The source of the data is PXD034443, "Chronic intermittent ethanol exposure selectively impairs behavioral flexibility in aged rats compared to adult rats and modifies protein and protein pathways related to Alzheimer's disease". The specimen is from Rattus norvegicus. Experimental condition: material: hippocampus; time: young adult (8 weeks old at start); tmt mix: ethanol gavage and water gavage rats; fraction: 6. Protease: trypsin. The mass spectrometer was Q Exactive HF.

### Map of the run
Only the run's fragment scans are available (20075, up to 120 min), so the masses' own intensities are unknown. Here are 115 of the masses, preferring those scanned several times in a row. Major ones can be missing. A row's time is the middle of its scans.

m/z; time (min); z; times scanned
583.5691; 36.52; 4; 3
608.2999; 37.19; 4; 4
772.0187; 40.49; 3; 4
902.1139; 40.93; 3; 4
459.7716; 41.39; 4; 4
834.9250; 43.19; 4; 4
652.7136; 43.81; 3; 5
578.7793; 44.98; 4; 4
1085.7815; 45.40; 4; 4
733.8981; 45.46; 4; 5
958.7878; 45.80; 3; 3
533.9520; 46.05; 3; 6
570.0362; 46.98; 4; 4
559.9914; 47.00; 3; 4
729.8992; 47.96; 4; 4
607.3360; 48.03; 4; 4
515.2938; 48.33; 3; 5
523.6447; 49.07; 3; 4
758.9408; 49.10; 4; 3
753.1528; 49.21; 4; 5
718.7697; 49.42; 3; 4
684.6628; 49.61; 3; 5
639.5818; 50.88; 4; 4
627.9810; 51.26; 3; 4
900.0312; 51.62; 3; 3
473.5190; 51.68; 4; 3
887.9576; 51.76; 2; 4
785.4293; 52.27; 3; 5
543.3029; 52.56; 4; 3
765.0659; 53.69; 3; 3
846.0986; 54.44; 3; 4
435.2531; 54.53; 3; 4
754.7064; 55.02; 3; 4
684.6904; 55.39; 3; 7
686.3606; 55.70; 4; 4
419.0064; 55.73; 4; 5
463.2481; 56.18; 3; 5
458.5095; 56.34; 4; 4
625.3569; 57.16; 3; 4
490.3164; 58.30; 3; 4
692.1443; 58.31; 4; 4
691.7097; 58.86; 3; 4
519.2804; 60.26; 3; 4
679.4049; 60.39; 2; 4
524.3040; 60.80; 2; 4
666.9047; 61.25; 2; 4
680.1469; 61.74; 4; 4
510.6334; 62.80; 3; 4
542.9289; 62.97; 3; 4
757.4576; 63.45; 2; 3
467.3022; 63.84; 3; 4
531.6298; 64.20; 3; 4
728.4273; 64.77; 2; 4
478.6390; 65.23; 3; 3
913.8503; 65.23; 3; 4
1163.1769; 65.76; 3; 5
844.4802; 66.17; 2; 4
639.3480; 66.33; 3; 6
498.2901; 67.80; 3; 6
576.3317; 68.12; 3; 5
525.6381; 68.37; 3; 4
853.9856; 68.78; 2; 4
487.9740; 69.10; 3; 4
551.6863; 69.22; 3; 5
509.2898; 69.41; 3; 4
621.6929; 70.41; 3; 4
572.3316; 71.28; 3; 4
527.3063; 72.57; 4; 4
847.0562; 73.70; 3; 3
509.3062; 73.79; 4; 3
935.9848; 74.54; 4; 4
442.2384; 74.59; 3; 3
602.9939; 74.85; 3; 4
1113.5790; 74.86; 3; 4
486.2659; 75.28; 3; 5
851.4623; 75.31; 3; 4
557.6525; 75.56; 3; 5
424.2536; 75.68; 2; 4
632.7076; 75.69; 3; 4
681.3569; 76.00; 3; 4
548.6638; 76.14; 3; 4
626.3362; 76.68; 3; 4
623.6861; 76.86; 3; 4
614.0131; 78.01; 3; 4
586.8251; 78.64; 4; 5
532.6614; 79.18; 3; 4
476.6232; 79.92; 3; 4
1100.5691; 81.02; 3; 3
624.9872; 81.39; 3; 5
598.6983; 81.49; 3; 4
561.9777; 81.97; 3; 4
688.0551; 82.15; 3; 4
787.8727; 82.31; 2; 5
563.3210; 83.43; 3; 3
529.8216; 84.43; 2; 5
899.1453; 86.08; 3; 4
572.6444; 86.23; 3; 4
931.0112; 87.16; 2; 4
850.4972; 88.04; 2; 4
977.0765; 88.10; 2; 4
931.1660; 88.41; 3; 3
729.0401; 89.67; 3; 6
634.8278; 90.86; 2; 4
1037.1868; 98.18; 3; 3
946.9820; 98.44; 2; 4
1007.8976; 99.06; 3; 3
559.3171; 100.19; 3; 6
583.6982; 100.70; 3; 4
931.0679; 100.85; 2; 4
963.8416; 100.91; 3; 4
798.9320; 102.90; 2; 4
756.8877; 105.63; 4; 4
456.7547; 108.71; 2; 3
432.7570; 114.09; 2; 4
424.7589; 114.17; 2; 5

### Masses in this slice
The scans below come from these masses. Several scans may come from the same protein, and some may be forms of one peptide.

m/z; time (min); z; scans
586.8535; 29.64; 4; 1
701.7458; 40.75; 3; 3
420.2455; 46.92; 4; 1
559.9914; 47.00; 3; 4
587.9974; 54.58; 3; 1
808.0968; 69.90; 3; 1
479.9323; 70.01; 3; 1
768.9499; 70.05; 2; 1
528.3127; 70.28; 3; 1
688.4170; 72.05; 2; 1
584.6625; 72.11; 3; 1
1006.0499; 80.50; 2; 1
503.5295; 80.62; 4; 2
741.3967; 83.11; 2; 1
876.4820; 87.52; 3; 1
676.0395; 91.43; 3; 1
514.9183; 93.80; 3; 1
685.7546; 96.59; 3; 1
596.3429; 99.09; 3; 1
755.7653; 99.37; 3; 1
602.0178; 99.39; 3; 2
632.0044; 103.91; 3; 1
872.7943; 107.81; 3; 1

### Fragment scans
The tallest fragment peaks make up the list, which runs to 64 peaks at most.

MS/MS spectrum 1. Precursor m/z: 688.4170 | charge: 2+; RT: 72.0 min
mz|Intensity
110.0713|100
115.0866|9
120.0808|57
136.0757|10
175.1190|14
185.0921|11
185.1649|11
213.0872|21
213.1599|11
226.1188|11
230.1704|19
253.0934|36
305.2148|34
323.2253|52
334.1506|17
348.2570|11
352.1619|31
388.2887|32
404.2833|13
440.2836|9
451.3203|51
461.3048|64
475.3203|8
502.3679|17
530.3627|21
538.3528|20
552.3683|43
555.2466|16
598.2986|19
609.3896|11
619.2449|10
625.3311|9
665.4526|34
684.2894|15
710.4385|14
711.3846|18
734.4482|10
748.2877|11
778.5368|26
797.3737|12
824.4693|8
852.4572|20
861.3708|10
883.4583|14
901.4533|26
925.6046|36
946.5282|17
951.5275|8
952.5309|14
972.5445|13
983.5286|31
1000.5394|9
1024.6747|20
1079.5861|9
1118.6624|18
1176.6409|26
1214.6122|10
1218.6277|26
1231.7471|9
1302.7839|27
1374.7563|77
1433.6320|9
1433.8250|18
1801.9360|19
Ion assignments: {"y1": 451.3203, "y2": 552.3683, "y3": 665.4526, "y4": 778.5368, "y5": 925.6046, "y6": 1024.6747, "b2": 253.0934, "b3": 352.1619, "b4²⁺": 226.1188, "b5": 598.2986, "b6": 711.3846, "b7": 824.4693, "b3-H2O": 334.1506, "Imm-H": 110.0713, "Imm-F": 120.0808, "tag ion": 305.2148}
Candidates:
* HDVVFLITK[TMTpro]	firm

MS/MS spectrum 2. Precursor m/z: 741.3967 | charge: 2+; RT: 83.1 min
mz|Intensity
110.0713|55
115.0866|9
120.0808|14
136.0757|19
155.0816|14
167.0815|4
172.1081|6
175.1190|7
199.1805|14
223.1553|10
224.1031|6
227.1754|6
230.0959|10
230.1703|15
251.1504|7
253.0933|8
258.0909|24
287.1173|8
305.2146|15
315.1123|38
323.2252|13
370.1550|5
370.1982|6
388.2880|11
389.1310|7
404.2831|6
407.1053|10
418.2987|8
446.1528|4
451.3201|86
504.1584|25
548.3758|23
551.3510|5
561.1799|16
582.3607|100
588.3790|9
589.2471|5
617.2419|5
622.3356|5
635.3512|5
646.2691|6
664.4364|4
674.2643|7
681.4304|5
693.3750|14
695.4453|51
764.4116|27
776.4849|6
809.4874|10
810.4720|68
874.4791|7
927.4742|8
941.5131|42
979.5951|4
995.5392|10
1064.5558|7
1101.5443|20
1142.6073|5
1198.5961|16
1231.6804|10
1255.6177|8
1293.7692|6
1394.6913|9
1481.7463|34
Ion assignments: {"y1": 451.3201, "y2": 582.3607, "y3": 695.4453, "y4": 810.4720, "y5": 941.5131, "y6": 1101.5443, "y7": 1198.5961, "y8": 1255.6177, "b2": 227.1754, "a2": 199.1805, "internal GPC[Carbamidomethyl]": 315.1123, "internal PC[Carbamidomethyl]M": 389.1310, "internal C[Carbamidomethyl]MD": 407.1053, "internal GPC[Carbamidomethyl]M": 446.1528, "internal PC[Carbamidomethyl]MD": 504.1584, "internal PC[Carbamidomethyl]MDI": 617.2419, "tag ion": 305.2146}
Candidates:
* LLGPC[Carbamidomethyl]MDIMK[TMTpro]	firm

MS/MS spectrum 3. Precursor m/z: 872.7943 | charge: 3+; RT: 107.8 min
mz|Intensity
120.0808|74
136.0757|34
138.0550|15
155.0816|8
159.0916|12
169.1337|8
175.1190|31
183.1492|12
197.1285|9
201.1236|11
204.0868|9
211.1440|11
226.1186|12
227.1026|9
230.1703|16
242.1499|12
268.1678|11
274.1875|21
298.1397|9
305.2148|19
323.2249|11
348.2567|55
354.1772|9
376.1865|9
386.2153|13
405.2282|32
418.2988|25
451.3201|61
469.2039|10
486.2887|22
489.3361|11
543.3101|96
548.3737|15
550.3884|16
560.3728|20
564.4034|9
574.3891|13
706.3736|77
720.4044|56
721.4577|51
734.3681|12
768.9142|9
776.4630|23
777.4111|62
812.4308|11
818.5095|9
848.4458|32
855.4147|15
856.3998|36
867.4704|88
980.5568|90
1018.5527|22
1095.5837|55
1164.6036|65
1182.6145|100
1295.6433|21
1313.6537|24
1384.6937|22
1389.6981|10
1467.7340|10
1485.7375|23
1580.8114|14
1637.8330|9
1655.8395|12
Ion assignments: no ion series assigned
Candidates: none found

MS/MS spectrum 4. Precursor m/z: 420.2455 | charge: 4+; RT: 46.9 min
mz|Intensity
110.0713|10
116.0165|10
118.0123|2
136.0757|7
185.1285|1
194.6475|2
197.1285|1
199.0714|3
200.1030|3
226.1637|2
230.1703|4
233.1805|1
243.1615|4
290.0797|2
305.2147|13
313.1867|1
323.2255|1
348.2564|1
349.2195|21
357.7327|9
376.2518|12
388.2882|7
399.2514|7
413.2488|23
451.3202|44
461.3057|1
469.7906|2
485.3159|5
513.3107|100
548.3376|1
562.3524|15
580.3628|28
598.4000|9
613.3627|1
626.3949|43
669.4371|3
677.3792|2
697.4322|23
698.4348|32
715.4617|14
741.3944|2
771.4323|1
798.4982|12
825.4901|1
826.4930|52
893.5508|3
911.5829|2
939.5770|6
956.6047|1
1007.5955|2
Ion assignments: {"y1": 451.3202, "y1²⁺": 226.1637, "y2": 580.3628, "b1": 376.2518, "b2": 513.3107, "b3": 626.3949, "b4": 697.4322, "b4²⁺": 349.2195, "b5": 825.4901, "b5²⁺": 413.2488, "b6²⁺": 469.7906, "y2-H2O": 562.3524, "a1": 348.2564, "a2": 485.3159, "a3": 598.4000, "a4": 669.4371, "internal IA": 185.1285, "internal AQ": 200.1030, "internal C[Carbamidomethyl]E": 290.0797, "internal IAQ": 313.1867, "Imm-H": 110.0713, "tag ion": 305.2147}
Candidates:
* [TMTpro]-AHIAQLC[Carbamidomethyl]EK[TMTpro]	firm

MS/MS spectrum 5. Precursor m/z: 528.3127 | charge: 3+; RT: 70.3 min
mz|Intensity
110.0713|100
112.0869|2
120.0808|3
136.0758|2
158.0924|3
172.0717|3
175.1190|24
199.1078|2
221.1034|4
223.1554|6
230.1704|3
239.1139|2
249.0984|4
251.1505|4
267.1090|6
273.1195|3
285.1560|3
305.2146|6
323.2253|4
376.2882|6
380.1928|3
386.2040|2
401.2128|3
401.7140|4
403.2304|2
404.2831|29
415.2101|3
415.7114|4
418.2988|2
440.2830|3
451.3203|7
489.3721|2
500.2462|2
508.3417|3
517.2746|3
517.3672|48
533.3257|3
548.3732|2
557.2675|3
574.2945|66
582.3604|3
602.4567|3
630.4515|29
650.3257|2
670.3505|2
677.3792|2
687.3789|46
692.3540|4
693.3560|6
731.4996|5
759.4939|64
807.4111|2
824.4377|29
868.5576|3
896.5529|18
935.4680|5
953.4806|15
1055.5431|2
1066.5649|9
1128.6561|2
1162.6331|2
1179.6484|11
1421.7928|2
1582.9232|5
Ion assignments: {"y1": 175.1190, "y3": 403.2304, "y4": 517.2746, "y5": 574.2945, "y6": 687.3789, "y7": 824.4377, "y8": 953.4806, "y9": 1066.5649, "y10": 1179.6484, "b1": 404.2831, "b2": 517.3672, "b3": 630.4515, "b4": 759.4939, "b5": 896.5529, "y1-NH3": 158.0924, "y2-NH3": 273.1195, "y3-NH3": 386.2040, "y4-NH3": 500.2462, "y5-NH3": 557.2675, "y6-NH3": 670.3505, "y7-NH3": 807.4111, "y8-H2O": 935.4680, "a1": 376.2882, "a2": 489.3721, "a3": 602.4567, "a4": 731.4996, "a5": 868.5576, "precursor": 1582.9232, "internal GN": 172.0717, "internal HI-CO": 223.1554, "internal EH-CO": 239.1139, "internal EH-H2O": 249.0984, "internal HI": 251.1505, "internal EH": 267.1090, "internal IGN": 285.1560, "internal IEH": 380.1928, "Imm-H": 110.0713, "Imm-R-NH3": 112.0869, "tag ion": 305.2146}
Candidates:
* [TMTpro]-VLIEHIGNLDR	firm

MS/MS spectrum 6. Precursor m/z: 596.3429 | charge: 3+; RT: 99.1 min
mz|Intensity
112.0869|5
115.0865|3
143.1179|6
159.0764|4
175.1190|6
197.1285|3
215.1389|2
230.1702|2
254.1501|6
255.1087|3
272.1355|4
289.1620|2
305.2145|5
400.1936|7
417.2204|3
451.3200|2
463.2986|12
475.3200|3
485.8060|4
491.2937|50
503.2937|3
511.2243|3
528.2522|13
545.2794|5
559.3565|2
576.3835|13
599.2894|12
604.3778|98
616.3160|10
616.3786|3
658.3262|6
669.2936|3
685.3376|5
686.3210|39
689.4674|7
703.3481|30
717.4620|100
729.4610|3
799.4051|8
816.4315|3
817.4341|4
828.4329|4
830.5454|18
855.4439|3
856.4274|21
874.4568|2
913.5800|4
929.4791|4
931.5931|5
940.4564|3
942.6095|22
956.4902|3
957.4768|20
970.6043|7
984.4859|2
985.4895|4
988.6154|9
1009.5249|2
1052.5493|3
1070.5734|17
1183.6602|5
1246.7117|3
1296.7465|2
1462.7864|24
Ion assignments: no ion series assigned
Candidates: unknown

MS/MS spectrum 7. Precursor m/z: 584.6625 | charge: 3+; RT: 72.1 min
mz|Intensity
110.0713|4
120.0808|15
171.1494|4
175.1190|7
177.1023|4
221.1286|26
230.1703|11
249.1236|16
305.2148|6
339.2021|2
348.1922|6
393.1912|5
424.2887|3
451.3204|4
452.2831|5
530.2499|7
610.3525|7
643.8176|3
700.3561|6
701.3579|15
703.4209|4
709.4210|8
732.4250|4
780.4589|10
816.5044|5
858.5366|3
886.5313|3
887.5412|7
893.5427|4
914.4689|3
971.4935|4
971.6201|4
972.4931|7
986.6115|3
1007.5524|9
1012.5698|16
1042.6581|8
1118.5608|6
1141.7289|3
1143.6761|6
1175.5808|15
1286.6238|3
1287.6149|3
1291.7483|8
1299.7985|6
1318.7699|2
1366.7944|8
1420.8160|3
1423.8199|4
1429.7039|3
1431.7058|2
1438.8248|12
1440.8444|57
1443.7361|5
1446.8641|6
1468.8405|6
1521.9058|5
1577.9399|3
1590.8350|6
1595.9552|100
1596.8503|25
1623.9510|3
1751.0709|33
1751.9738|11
Ion assignments: no ion series assigned
Candidates: no reliable match

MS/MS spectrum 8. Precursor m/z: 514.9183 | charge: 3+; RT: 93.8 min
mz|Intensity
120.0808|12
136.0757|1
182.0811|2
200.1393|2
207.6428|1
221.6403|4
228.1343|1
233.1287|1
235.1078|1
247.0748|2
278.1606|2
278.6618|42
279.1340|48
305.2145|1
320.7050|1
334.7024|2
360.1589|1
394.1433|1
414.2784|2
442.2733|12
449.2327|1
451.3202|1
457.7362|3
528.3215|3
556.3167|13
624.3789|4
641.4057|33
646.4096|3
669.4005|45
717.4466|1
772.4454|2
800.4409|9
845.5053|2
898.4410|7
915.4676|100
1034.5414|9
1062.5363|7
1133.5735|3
Ion assignments: {"y1": 182.0811, "y2": 279.1340, "b1": 442.2733, "b1²⁺": 221.6403, "b2": 556.3167, "b2²⁺": 278.6618, "b3": 669.4005, "b4": 800.4409, "b5": 915.4676, "b6": 1062.5363, "b7": 1133.5735, "b5-NH3": 898.4410, "b5-H2O²⁺": 449.2327, "a1": 414.2784, "a2": 528.3215, "a3": 641.4057, "a4": 772.4454, "a6": 1034.5414, "internal NI-CO": 200.1393, "internal NI": 228.1343, "internal MD": 247.0748, "internal IMD": 360.1589, "internal MDF": 394.1433, "Imm-F": 120.0808, "Imm-Y": 136.0757, "tag ion": 305.2145}
Candidates:
* [TMTpro]-HNIMDFAMPY	firm

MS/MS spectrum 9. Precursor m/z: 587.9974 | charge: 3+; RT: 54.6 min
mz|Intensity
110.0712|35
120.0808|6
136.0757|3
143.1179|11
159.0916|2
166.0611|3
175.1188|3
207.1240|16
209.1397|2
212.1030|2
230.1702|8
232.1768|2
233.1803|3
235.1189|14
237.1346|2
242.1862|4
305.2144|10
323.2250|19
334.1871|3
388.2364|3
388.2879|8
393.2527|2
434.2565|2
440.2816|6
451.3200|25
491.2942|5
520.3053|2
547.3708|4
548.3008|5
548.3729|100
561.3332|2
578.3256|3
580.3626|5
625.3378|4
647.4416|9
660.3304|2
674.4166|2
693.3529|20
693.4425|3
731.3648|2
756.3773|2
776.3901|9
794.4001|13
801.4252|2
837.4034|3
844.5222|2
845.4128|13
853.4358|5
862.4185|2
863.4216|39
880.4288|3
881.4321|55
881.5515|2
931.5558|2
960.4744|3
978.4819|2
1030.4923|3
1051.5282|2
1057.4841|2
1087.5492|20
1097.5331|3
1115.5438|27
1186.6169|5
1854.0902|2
Ion assignments: {"y1": 451.3200, "y2": 548.3729, "y3": 647.4416, "y5": 881.5515, "b1": 491.2942, "b2": 578.3256, "b3": 693.3529, "b4": 794.4001, "b5": 881.4321, "b6": 978.4819, "b7": 1115.5438, "b4-H2O": 776.3901, "b5-H2O": 863.4216, "b6-H2O": 960.4744, "b7-H2O": 1097.5331, "a5": 853.4358, "a7": 1087.5492, "internal PH-CO": 207.1240, "internal HV-CO": 209.1397, "internal PH": 235.1189, "internal HV": 237.1346, "internal PHV": 334.1871, "Imm-H": 110.0712, "Imm-W": 159.0916, "tag ion": 305.2144}
Candidates:
* [TMTpro]-WSDTSPHVPK[TMTpro]	firm

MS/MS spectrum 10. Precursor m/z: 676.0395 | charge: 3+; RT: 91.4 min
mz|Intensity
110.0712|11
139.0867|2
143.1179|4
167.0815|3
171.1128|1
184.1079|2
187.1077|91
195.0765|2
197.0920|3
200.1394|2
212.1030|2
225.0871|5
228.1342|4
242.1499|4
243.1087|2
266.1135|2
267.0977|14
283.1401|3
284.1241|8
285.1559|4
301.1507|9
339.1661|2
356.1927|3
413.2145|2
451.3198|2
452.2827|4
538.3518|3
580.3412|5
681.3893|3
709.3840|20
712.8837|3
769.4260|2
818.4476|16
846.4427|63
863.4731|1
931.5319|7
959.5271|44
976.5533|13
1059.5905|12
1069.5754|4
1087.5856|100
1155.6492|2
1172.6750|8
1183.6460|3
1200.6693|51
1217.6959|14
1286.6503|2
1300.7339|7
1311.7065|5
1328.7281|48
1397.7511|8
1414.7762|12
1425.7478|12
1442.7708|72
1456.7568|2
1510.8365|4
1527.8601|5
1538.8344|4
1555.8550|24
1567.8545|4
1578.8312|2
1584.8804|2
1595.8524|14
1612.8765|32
Ion assignments: {"y2": 187.1077, "y3": 301.1507, "b1": 452.2827, "b2": 580.3412, "b3": 709.3840, "b4": 846.4427, "b5": 959.5271, "b6": 1087.5856, "b7": 1200.6693, "b8": 1328.7281, "b9": 1442.7708, "b10": 1555.8550, "b11": 1612.8765, "y3-H2O": 283.1401, "y3-NH3": 284.1241, "b6-H2O": 1069.5754, "b7-NH3": 1183.6460, "b8-NH3": 1311.7065, "b9-NH3": 1425.7478, "b9-H2O²⁺": 712.8837, "b10-NH3": 1538.8344, "b10-H2O²⁺": 769.4260, "b11-NH3": 1595.8524, "a3": 681.3893, "a4": 818.4476, "a5": 931.5319, "a6": 1059.5905, "a7": 1172.6750, "a8": 1300.7339, "a9": 1414.7762, "a10": 1527.8601, "a11": 1584.8804, "internal LG-CO": 143.1179, "internal LG": 171.1128, "internal NP-CO": 184.1079, "internal NL-CO": 200.1394, "internal NP": 212.1030, "internal NL": 228.1342, "internal LQ": 242.1499, "internal QN": 243.1087, "internal NLG": 285.1559, "internal LQN": 356.1927, "internal QNLG": 413.2145, "Imm-H": 110.0712}
Candidates:
* [TMTpro]-FQEHLQLQNLGINPA	firm

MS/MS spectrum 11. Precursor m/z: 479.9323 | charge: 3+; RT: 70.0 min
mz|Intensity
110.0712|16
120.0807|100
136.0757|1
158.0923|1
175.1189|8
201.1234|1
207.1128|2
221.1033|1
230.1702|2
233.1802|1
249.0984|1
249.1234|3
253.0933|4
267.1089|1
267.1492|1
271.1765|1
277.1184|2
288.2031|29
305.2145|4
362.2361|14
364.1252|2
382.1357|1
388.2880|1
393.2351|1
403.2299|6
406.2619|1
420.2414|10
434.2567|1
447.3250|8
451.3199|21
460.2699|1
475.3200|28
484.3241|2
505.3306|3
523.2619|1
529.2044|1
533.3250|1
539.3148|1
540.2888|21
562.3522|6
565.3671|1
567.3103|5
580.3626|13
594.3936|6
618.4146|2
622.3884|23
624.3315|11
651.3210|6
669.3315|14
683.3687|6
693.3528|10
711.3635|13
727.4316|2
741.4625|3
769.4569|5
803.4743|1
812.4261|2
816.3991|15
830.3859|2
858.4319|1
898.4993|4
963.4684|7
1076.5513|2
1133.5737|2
Ion assignments: {"y1": 175.1189, "y2": 288.2031, "y3": 403.2299, "y4": 540.2888, "y5": 669.3315, "y6": 816.3991, "y7": 963.4684, "y8": 1076.5513, "b1": 362.2361, "b2": 475.3200, "b3": 622.3884, "b4": 769.4569, "b5": 898.4993, "y1-NH3": 158.0923, "y2-NH3": 271.1765, "y4-NH3": 523.2619, "y5-H2O": 651.3210, "a2": 447.3250, "a3": 594.3936, "a4": 741.4625, "internal EH-H2O": 249.0984, "internal FE-CO": 249.1234, "internal HD": 253.0933, "internal EH": 267.1089, "internal FE": 277.1184, "internal EHD-H2O": 364.1252, "internal EHD": 382.1357, "internal FEHD": 529.2044, "Imm-H": 110.0712, "Imm-F": 120.0807, "tag ion": 305.2145}
Candidates:
* [TMTpro]-GLFFEHDLR	firm

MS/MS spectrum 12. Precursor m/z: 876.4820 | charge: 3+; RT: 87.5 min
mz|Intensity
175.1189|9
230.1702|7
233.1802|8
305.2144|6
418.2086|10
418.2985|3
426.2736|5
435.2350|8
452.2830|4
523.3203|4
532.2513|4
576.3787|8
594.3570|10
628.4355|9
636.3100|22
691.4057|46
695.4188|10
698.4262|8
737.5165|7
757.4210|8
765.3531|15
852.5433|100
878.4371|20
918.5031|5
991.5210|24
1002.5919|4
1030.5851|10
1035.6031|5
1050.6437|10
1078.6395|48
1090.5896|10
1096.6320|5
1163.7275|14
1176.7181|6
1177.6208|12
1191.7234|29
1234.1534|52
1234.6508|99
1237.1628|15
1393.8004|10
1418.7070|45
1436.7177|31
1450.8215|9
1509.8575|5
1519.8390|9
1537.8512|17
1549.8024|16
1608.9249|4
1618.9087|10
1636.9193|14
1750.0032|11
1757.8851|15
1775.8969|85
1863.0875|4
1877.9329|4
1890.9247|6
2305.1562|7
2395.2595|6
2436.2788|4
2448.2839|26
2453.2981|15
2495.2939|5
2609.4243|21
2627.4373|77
Ion assignments: {"y1": 175.1189, "y3": 435.2350, "y5": 636.3100, "y6": 765.3531, "y7": 878.4371, "y8": 991.5210, "y9": 1090.5896, "y10": 1177.6208, "y11": 1234.6508, "y12": 1436.7177, "y13": 1549.8024, "y15": 1775.8969, "y16": 1890.9247, "b1": 737.5165, "b2": 852.5433, "b4": 1078.6395, "b5": 1191.7234, "b6": 1393.8004, "b7": 1450.8215, "b8": 1537.8512, "b9": 1636.9193, "b10": 1750.0032, "b11": 1863.0875, "y3-NH3": 418.2086, "y4-NH3": 532.2513, "y12-H2O": 1418.7070, "y15-H2O": 1757.8851, "b8-H2O": 1519.8390, "b9-H2O": 1618.9087, "b16-NH3": 2436.2788, "a4": 1050.6437, "a5": 1163.7275, "a8": 1509.8575, "a9": 1608.9249, "precursor": 2627.4373, "tag ion": 305.2144}
Candidates:
* [TMTpro]-K[TMTpro]DPELW[Oxidation]GSVLLESNPYR	good

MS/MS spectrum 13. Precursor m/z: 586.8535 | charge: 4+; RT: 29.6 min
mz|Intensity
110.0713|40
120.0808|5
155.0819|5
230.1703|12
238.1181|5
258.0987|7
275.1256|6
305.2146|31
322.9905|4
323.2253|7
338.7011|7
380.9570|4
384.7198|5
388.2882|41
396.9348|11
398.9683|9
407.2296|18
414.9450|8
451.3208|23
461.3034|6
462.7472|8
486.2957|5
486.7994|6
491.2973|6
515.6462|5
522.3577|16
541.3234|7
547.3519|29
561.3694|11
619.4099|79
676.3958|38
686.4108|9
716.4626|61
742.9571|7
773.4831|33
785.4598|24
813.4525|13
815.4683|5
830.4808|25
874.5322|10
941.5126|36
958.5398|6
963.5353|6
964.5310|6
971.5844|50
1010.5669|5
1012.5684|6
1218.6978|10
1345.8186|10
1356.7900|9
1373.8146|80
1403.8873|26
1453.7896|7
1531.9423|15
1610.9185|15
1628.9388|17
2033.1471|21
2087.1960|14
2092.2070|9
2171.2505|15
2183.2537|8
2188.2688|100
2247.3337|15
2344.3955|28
Ion assignments: {"y1": 451.3208, "y2": 522.3577, "y3": 619.4099, "y4": 716.4626, "y5": 773.4831, "y6": 874.5322, "y7": 971.5844, "y7²⁺": 486.2957, "y8": 1403.8873, "y9": 1531.9423, "b2": 547.3519, "b3": 676.3958, "b3²⁺": 338.7011, "b4": 813.4525, "b4²⁺": 407.2296, "b5": 941.5126, "b6": 1373.8146, "b9": 1628.9388, "b5-NH3²⁺": 462.7472, "b6-NH3": 1356.7900, "b9-H2O": 1610.9185, "a4": 785.4598, "a6": 1345.8186, "precursor": 2344.3955, "internal GP": 155.0819, "internal QK[TMTpro]": 561.3694, "Imm-H": 110.0713, "tag ion": 305.2146, "y7²⁺ iso1": 486.7994}
Candidates:
* NK[TMTpro]EHQK[TMTpro]PTGPPAK[TMTpro]	firm

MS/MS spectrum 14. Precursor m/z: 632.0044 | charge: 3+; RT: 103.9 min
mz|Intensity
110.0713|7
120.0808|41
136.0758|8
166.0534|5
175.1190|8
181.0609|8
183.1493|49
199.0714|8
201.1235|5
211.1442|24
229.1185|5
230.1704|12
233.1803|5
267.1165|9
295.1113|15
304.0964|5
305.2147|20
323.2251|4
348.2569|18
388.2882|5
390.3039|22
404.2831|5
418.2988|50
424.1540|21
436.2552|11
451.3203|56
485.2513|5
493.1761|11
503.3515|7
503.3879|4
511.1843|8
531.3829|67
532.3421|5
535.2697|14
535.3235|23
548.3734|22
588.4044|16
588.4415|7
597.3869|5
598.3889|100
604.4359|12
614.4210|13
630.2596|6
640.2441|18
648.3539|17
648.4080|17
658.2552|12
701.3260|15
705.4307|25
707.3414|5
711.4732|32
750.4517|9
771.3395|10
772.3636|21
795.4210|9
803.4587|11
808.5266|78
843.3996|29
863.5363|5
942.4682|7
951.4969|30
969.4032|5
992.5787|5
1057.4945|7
Ion assignments: {"y1": 451.3203, "y2": 598.3889, "y3": 711.4732, "y4": 808.5266, "b2": 295.1113, "b3": 424.1540, "b4": 511.1843, "b5": 658.2552, "b6": 771.3395, "b4-H2O": 493.1761, "b5-H2O": 640.2441, "b6-CH4SO": 707.3414, "b8-H2O": 969.4032, "a2": 267.1165, "a5": 630.2596, "Imm-F": 120.0808, "tag ion": 305.2147}
Candidates:
* M[Oxidation]FESFIESVPLFK[TMTpro]	firm

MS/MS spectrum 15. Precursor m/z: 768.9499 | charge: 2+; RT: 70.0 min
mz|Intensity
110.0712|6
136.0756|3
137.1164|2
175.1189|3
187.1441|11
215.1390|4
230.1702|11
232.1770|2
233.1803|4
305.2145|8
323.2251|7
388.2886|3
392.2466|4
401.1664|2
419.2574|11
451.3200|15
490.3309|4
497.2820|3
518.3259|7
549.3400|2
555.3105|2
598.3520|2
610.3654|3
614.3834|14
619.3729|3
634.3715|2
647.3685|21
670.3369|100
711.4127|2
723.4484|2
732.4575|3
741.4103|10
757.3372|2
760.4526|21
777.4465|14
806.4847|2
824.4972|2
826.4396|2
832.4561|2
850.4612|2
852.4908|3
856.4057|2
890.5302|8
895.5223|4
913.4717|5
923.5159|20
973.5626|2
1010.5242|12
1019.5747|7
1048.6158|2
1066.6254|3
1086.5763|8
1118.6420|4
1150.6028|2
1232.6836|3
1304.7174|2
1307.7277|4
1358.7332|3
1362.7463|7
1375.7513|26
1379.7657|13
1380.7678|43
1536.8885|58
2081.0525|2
Ion assignments: {"y1": 451.3200, "y2": 614.3834, "y3": 777.4465, "y4": 890.5302, "y5": 1019.5747, "y6": 1118.6420, "b1": 419.2574, "b2": 518.3259, "b3": 647.3685, "b4": 760.4526, "b5": 923.5159, "b6": 1086.5763, "a2": 490.3309, "a3": 619.3729, "a4": 732.4575, "a5": 895.5223, "precursor": 1536.8885, "Imm-Y": 136.0756, "tag ion": 305.2145}
Candidates:
* [TMTpro]-NVELYYK[TMTpro]	firm

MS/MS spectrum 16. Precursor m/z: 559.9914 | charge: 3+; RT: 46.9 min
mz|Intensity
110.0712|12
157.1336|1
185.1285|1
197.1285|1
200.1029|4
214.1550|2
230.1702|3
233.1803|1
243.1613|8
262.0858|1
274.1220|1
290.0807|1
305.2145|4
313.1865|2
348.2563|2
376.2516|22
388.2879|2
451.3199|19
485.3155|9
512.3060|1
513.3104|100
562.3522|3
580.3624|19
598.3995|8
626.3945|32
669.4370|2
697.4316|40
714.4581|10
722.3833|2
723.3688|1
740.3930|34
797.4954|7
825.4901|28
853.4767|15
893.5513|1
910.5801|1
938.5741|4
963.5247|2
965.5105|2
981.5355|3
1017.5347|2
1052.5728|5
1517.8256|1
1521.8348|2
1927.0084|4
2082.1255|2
Same neutral mass as scan 4, at another charge and at about the same time. Recurring here: scan 4's b1, b2, b3, b4, b5, y1 and y2.
Ion assignments: {"y1": 451.3199, "y2": 580.3624, "y3": 740.3930, "y4": 853.4767, "y5": 981.5355, "y6": 1052.5728, "b1": 376.2516, "b2": 513.3104, "b3": 626.3945, "b4": 697.4316, "b5": 825.4901, "b6": 938.5741, "y2-H2O": 562.3522, "y3-H2O": 722.3833, "y3-NH3": 723.3688, "y5-H2O": 963.5247, "a1": 348.2563, "a2": 485.3155, "a3": 598.3995, "a4": 669.4370, "a5": 797.4954, "a6": 910.5801, "internal IA-CO": 157.1336, "internal IA": 185.1285, "internal AQ": 200.1029, "internal C[Carbamidomethyl]E-CO": 262.0858, "internal LC[Carbamidomethyl]": 274.1220, "internal C[Carbamidomethyl]E": 290.0807, "internal IAQ": 313.1865, "Imm-H": 110.0712, "tag ion": 305.2145}
Candidates:
* [TMTpro]-AHIAQLC[Carbamidomethyl]EK[TMTpro]	firm

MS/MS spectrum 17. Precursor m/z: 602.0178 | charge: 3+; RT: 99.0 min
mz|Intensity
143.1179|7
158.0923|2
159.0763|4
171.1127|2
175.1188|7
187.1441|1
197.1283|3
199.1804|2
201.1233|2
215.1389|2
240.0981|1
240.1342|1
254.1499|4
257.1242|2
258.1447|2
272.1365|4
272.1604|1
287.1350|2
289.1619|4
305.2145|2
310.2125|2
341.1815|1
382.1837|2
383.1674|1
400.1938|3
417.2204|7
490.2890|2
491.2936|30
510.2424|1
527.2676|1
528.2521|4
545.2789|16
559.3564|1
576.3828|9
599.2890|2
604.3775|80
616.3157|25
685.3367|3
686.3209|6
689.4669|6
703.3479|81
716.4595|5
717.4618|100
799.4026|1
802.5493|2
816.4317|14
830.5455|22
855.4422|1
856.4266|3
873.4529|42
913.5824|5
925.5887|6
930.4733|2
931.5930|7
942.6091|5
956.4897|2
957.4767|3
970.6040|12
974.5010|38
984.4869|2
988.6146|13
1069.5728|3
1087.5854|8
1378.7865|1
Ion assignments: {"y1": 175.1188, "y2": 289.1619, "y3": 417.2204, "y4": 545.2789, "y5": 616.3157, "y6": 703.3479, "y7": 816.4317, "y8": 873.4529, "y9": 974.5010, "y10": 1087.5854, "b1": 491.2936, "b2": 604.3775, "b3": 717.4618, "b4": 830.5455, "b5": 931.5930, "b6": 988.6146, "y1-NH3": 158.0923, "y2-NH3": 272.1365, "y3-NH3": 400.1938, "y4-H2O": 527.2676, "y4-NH3": 528.2521, "y5-NH3": 599.2890, "y6-H2O": 685.3367, "y6-NH3": 686.3209, "y7-NH3": 799.4026, "y8-H2O": 855.4422, "y8-NH3": 856.4266, "y9-H2O": 956.4897, "y9-NH3": 957.4767, "y10-H2O": 1069.5728, "b5-H2O": 913.5824, "b6-H2O": 970.6040, "a2": 576.3828, "a3": 689.4669, "a4": 802.5493, "internal GI-CO": 143.1179, "internal TG": 159.0763, "internal GI": 171.1127, "internal LT-CO": 187.1441, "internal LT-H2O": 197.1283, "internal IS": 201.1233, "internal LT": 215.1389, "internal GIS-H2O": 240.1342, "internal LTG-H2O": 254.1499, "internal QQ": 257.1242, "internal GIS": 258.1447, "internal LTG": 272.1604, "internal SAQ": 287.1350, "tag ion": 305.2145}
Candidates:
* [TMTpro]-WLLLTGISAQQNR	firm

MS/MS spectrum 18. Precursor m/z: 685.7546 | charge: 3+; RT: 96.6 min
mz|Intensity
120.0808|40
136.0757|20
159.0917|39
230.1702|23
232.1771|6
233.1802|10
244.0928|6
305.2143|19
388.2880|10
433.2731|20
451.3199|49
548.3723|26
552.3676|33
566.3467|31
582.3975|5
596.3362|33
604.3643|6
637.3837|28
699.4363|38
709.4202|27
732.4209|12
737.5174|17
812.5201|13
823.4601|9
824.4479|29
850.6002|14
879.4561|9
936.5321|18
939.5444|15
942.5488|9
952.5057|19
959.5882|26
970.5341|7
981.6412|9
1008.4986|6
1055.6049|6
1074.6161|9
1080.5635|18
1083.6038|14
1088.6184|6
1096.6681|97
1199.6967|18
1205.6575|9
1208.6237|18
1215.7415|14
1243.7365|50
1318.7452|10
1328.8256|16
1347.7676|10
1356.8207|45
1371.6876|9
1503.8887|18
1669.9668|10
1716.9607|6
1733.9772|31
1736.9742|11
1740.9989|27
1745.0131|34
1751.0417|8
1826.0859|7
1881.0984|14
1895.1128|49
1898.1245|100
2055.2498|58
Ion assignments: {"y1": 451.3199, "y2": 552.3676, "y3": 699.4363, "y4": 812.5201, "y5": 959.5882, "y6": 1074.6161, "y7": 1205.6575, "y8": 1318.7452, "b1": 737.5174, "b2": 850.6002, "b3": 981.6412, "b4": 1096.6681, "b5": 1243.7365, "b6": 1356.8207, "b7": 1503.8887, "a5": 1215.7415, "a6": 1328.8256, "precursor": 2055.2498, "Imm-F": 120.0808, "tag ion": 305.2143}
Candidates:
* [TMTpro]-K[TMTpro]LMDFLFTK[TMTpro]	firm

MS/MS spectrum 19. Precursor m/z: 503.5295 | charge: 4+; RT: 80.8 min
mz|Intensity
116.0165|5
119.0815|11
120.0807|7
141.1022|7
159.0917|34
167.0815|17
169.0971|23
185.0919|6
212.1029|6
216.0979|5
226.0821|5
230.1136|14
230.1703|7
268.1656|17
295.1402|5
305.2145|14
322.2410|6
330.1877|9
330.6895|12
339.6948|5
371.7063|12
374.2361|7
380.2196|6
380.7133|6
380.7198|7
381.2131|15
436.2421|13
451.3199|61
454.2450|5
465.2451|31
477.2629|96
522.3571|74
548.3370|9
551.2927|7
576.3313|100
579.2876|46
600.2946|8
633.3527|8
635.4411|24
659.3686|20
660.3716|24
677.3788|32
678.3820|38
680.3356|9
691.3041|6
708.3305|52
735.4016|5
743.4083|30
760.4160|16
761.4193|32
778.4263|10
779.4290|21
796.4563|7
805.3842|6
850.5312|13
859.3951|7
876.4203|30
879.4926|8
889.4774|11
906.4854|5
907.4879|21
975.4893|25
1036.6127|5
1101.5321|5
Ion assignments: {"y1": 451.3199, "y2": 522.3571, "y3": 635.4411, "y5": 850.5312, "y6": 1036.6127, "b1": 465.2451, "b2": 579.2876, "b3": 708.3305, "b4": 805.3842, "b5": 876.4203, "b6": 975.4893, "b3-NH3": 691.3041, "b5-NH3": 859.3951, "a2": 551.2927, "a3": 680.3356, "internal PAV": 268.1656, "internal PAVW": 454.2450, "Imm-W": 159.0917, "tag ion": 305.2145}
Candidates:
* [TMTpro]-C[Carbamidomethyl]NEPAVWSQLAK[TMTpro]	firm

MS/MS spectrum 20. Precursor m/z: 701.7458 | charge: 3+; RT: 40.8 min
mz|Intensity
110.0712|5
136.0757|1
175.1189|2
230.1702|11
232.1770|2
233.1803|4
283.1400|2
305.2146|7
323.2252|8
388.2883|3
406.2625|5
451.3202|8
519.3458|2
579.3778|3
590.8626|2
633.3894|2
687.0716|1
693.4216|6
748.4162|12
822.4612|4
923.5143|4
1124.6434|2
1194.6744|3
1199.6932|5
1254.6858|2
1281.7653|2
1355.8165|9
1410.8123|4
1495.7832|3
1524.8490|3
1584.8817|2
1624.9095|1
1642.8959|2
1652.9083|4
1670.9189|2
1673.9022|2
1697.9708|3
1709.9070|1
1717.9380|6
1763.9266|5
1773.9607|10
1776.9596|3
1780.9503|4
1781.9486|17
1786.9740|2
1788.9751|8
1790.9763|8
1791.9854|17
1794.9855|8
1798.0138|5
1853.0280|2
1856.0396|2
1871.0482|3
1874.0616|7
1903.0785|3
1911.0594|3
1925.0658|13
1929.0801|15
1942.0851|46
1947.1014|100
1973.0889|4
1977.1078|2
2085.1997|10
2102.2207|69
Ion assignments: {"y1": 451.3202, "y2": 579.3778, "y3": 693.4216, "y4": 822.4612, "y5": 923.5143, "y6": 1355.8165, "y8": 1584.8817, "y9": 1697.9708, "b1": 406.2625, "b2": 519.3458, "b3": 633.3894, "b4": 748.4162, "b5²⁺": 590.8626, "b6": 1281.7653, "b7": 1410.8123, "b8": 1524.8490, "b9": 1652.9083, "a9": 1624.9095, "tag ion": 305.2146}
Candidates:
* [TMTpro]-TLNDK[TMTpro]TENQK[TMTpro]	good

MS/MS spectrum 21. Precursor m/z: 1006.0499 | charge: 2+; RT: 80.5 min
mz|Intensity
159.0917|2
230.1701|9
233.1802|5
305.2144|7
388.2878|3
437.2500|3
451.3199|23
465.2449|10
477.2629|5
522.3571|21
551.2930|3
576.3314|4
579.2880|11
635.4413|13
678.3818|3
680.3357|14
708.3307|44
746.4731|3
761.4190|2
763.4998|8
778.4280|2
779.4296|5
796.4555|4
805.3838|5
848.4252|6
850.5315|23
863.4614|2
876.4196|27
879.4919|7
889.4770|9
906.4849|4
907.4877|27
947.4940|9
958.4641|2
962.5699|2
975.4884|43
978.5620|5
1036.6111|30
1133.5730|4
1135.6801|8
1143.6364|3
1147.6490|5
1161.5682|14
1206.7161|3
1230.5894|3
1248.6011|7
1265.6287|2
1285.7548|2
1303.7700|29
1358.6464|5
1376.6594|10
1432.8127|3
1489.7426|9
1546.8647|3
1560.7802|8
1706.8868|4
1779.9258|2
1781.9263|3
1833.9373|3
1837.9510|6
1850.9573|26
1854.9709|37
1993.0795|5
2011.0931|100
Same neutral mass as scan 19, at another charge and at about the same time. Recurring here: scan 19's b4, b5, b6, y1, y2, y3, y5 and y6.
Ion assignments: {"y1": 451.3199, "y2": 522.3571, "y3": 635.4413, "y4": 763.4998, "y5": 850.5315, "y6": 1036.6111, "y7": 1135.6801, "y8": 1206.7161, "y9": 1303.7700, "y10": 1432.8127, "y11": 1546.8647, "b1": 465.2449, "b2": 579.2880, "b3": 708.3307, "b4": 805.3838, "b5": 876.4196, "b6": 975.4884, "b7": 1161.5682, "b8": 1248.6011, "b9": 1376.6594, "b10": 1489.7426, "b11": 1560.7802, "y4-NH3": 746.4731, "y9-H2O": 1285.7548, "b6-NH3": 958.4641, "b8-H2O": 1230.5894, "b9-H2O": 1358.6464, "a1": 437.2500, "a2": 551.2930, "a3": 680.3357, "a5": 848.4252, "a6": 947.4940, "a7": 1133.5730, "precursor": 2011.0931, "Imm-W": 159.0917, "tag ion": 305.2144}
Candidates:
* [TMTpro]-C[Carbamidomethyl]NEPAVWSQLAK[TMTpro]	firm

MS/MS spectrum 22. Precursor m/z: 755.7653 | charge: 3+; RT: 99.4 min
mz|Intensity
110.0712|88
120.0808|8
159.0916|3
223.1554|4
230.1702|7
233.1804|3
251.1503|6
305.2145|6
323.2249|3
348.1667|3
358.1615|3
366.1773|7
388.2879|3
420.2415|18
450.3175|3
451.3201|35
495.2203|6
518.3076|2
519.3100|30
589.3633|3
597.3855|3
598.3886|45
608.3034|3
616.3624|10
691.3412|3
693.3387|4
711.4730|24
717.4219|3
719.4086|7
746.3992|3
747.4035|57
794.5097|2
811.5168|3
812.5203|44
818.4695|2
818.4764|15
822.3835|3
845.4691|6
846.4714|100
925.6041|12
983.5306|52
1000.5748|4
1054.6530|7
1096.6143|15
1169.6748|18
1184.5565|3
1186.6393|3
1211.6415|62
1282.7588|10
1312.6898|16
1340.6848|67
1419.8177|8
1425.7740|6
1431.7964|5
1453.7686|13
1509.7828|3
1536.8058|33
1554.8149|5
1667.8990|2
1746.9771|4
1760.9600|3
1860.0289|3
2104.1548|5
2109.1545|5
Ion assignments: {"y1": 451.3201, "y2": 598.3886, "y3": 711.4730, "y4": 812.5203, "y5": 925.6041, "y6": 1054.6530, "y7": 1169.6748, "y8": 1282.7588, "y9": 1419.8177, "y12": 1746.9771, "b1": 420.2415, "b2": 519.3100, "b3": 616.3624, "b4": 747.4035, "b5": 846.4714, "b6": 983.5306, "b7": 1096.6143, "b8": 1211.6415, "b9": 1340.6848, "b10": 1453.7686, "b11": 1554.8149, "b12": 1667.8990, "y4-H2O": 794.5097, "b11-H2O": 1536.8058, "a4": 719.4086, "a5": 818.4764, "a9": 1312.6898, "a10": 1425.7740, "internal HL-CO": 223.1554, "internal HL": 251.1503, "internal LDE": 358.1615, "internal HLD": 366.1773, "internal HLDE": 495.2203, "internal PMVHLD": 693.3387, "Imm-H": 110.0712, "Imm-F": 120.0808, "tag ion": 305.2145}
Candidates:
* [TMTpro]-DVPMVHLDEITLFK[TMTpro]	firm

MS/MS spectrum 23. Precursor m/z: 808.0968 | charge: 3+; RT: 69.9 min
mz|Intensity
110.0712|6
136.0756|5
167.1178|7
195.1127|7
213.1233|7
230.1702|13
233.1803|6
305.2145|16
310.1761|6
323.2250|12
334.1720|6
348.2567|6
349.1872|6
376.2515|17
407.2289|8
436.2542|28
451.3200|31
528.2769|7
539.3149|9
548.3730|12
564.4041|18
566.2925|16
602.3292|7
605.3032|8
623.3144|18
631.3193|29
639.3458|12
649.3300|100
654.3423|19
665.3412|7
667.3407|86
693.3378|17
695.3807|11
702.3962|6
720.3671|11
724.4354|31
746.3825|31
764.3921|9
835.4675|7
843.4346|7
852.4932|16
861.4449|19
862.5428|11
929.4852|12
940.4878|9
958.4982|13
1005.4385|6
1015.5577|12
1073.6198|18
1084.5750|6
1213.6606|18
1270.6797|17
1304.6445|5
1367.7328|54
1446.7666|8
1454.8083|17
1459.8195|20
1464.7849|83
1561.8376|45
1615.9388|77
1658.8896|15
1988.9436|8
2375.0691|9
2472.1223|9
Ion assignments: {"y1": 451.3200, "y2": 564.4041, "y3": 724.4354, "y4": 852.4932, "y5": 1015.5577, "y7": 1213.6606, "y8": 1270.6797, "y9": 1367.7328, "y10": 1464.7849, "y11": 1561.8376, "y12": 1658.8896, "b2": 566.2925, "b3": 667.3407, "b4": 764.3921, "b5": 861.4449, "b6": 958.4982, "y4-NH3": 835.4675, "y10-H2O": 1446.7666, "b3-H2O": 649.3300, "b4-H2O": 746.3825, "b5-H2O": 843.4346, "b6-H2O": 940.4878, "a3": 639.3458, "internal PP-CO": 167.1178, "internal PP": 195.1127, "internal PPPG": 349.1872, "Imm-Y": 136.0756, "tag ion": 305.2145}
Candidates:
* [TMTpro]-C[Carbamidomethyl]TTPPPPPGPTYQC[Carbamidomethyl]LK[TMTpro]	firm

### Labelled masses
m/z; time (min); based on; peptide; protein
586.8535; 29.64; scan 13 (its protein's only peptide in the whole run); NK[TMTpro]EHQK[TMTpro]PTGPPAK[TMTpro]; Aif1 (rests on one peptide)
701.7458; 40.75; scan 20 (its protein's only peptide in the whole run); [TMTpro]-TLNDK[TMTpro]TENQK[TMTpro]; Lztfl1 (rests on one peptide)
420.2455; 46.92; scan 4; [TMTpro]-AHIAQLC[Carbamidomethyl]EK[TMTpro]; Cltc
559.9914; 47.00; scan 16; [TMTpro]-AHIAQLC[Carbamidomethyl]EK[TMTpro]; Cltc
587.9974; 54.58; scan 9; [TMTpro]-WSDTSPHVPK[TMTpro]; Plg
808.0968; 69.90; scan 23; [TMTpro]-C[Carbamidomethyl]TTPPPPPGPTYQC[Carbamidomethyl]LK[TMTpro]; Plg
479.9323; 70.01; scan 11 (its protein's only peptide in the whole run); [TMTpro]-GLFFEHDLR; Casc3 (rests on one peptide)
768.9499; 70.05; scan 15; [TMTpro]-NVELYYK[TMTpro]; Cltc
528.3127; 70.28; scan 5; [TMTpro]-VLIEHIGNLDR; Cltc
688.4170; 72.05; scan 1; HDVVFLITK[TMTpro]; Cltc
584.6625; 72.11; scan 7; not assigned; -
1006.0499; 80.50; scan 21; [TMTpro]-C[Carbamidomethyl]NEPAVWSQLAK[TMTpro]; Cltc
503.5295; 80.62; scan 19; [TMTpro]-C[Carbamidomethyl]NEPAVWSQLAK[TMTpro]; Cltc
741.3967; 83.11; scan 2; LLGPC[Carbamidomethyl]MDIMK[TMTpro]; Prkar2a
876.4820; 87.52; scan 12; [TMTpro]-K[TMTpro]DPELW[Oxidation]GSVLLESNPYR; Cltc
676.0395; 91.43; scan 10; [TMTpro]-FQEHLQLQNLGINPA; Cltc
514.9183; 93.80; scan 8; [TMTpro]-HNIMDFAMPY; Cltc
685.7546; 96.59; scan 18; [TMTpro]-K[TMTpro]LMDFLFTK[TMTpro]; Slc4a10
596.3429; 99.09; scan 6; not assigned; -
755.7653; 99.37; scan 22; [TMTpro]-DVPMVHLDEITLFK[TMTpro]; Fbxl18
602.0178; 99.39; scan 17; [TMTpro]-WLLLTGISAQQNR; Cltc
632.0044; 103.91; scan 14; M[Oxidation]FESFIESVPLFK[TMTpro]; Prkar2a
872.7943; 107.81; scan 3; not assigned; -

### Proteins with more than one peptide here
- Scans 1, 4, 5, 8, 10, 12, 15, 16, 17, 19 and 21: 9 peptides of Clathrin heavy chain 1 (Cltc, P11442). These scans cover residues 9-23, 164-176, 270-278, 611-619, 951-967, 1084-1094, 1102-1113, 1400-1406 and 1589-1598 of its 1675 residues.
- Scans 2 and 14: 2 peptides of cAMP-dependent protein kinase type II-alpha regulatory subunit (Prkar2a, P12368). These scans cover residues 248-260 and 367-376 of its 401 residues.
- Scans 9 and 23: 2 peptides of Plasminogen (Plg, Q01177). These scans cover residues 127-136 and 262-277 of its 812 residues.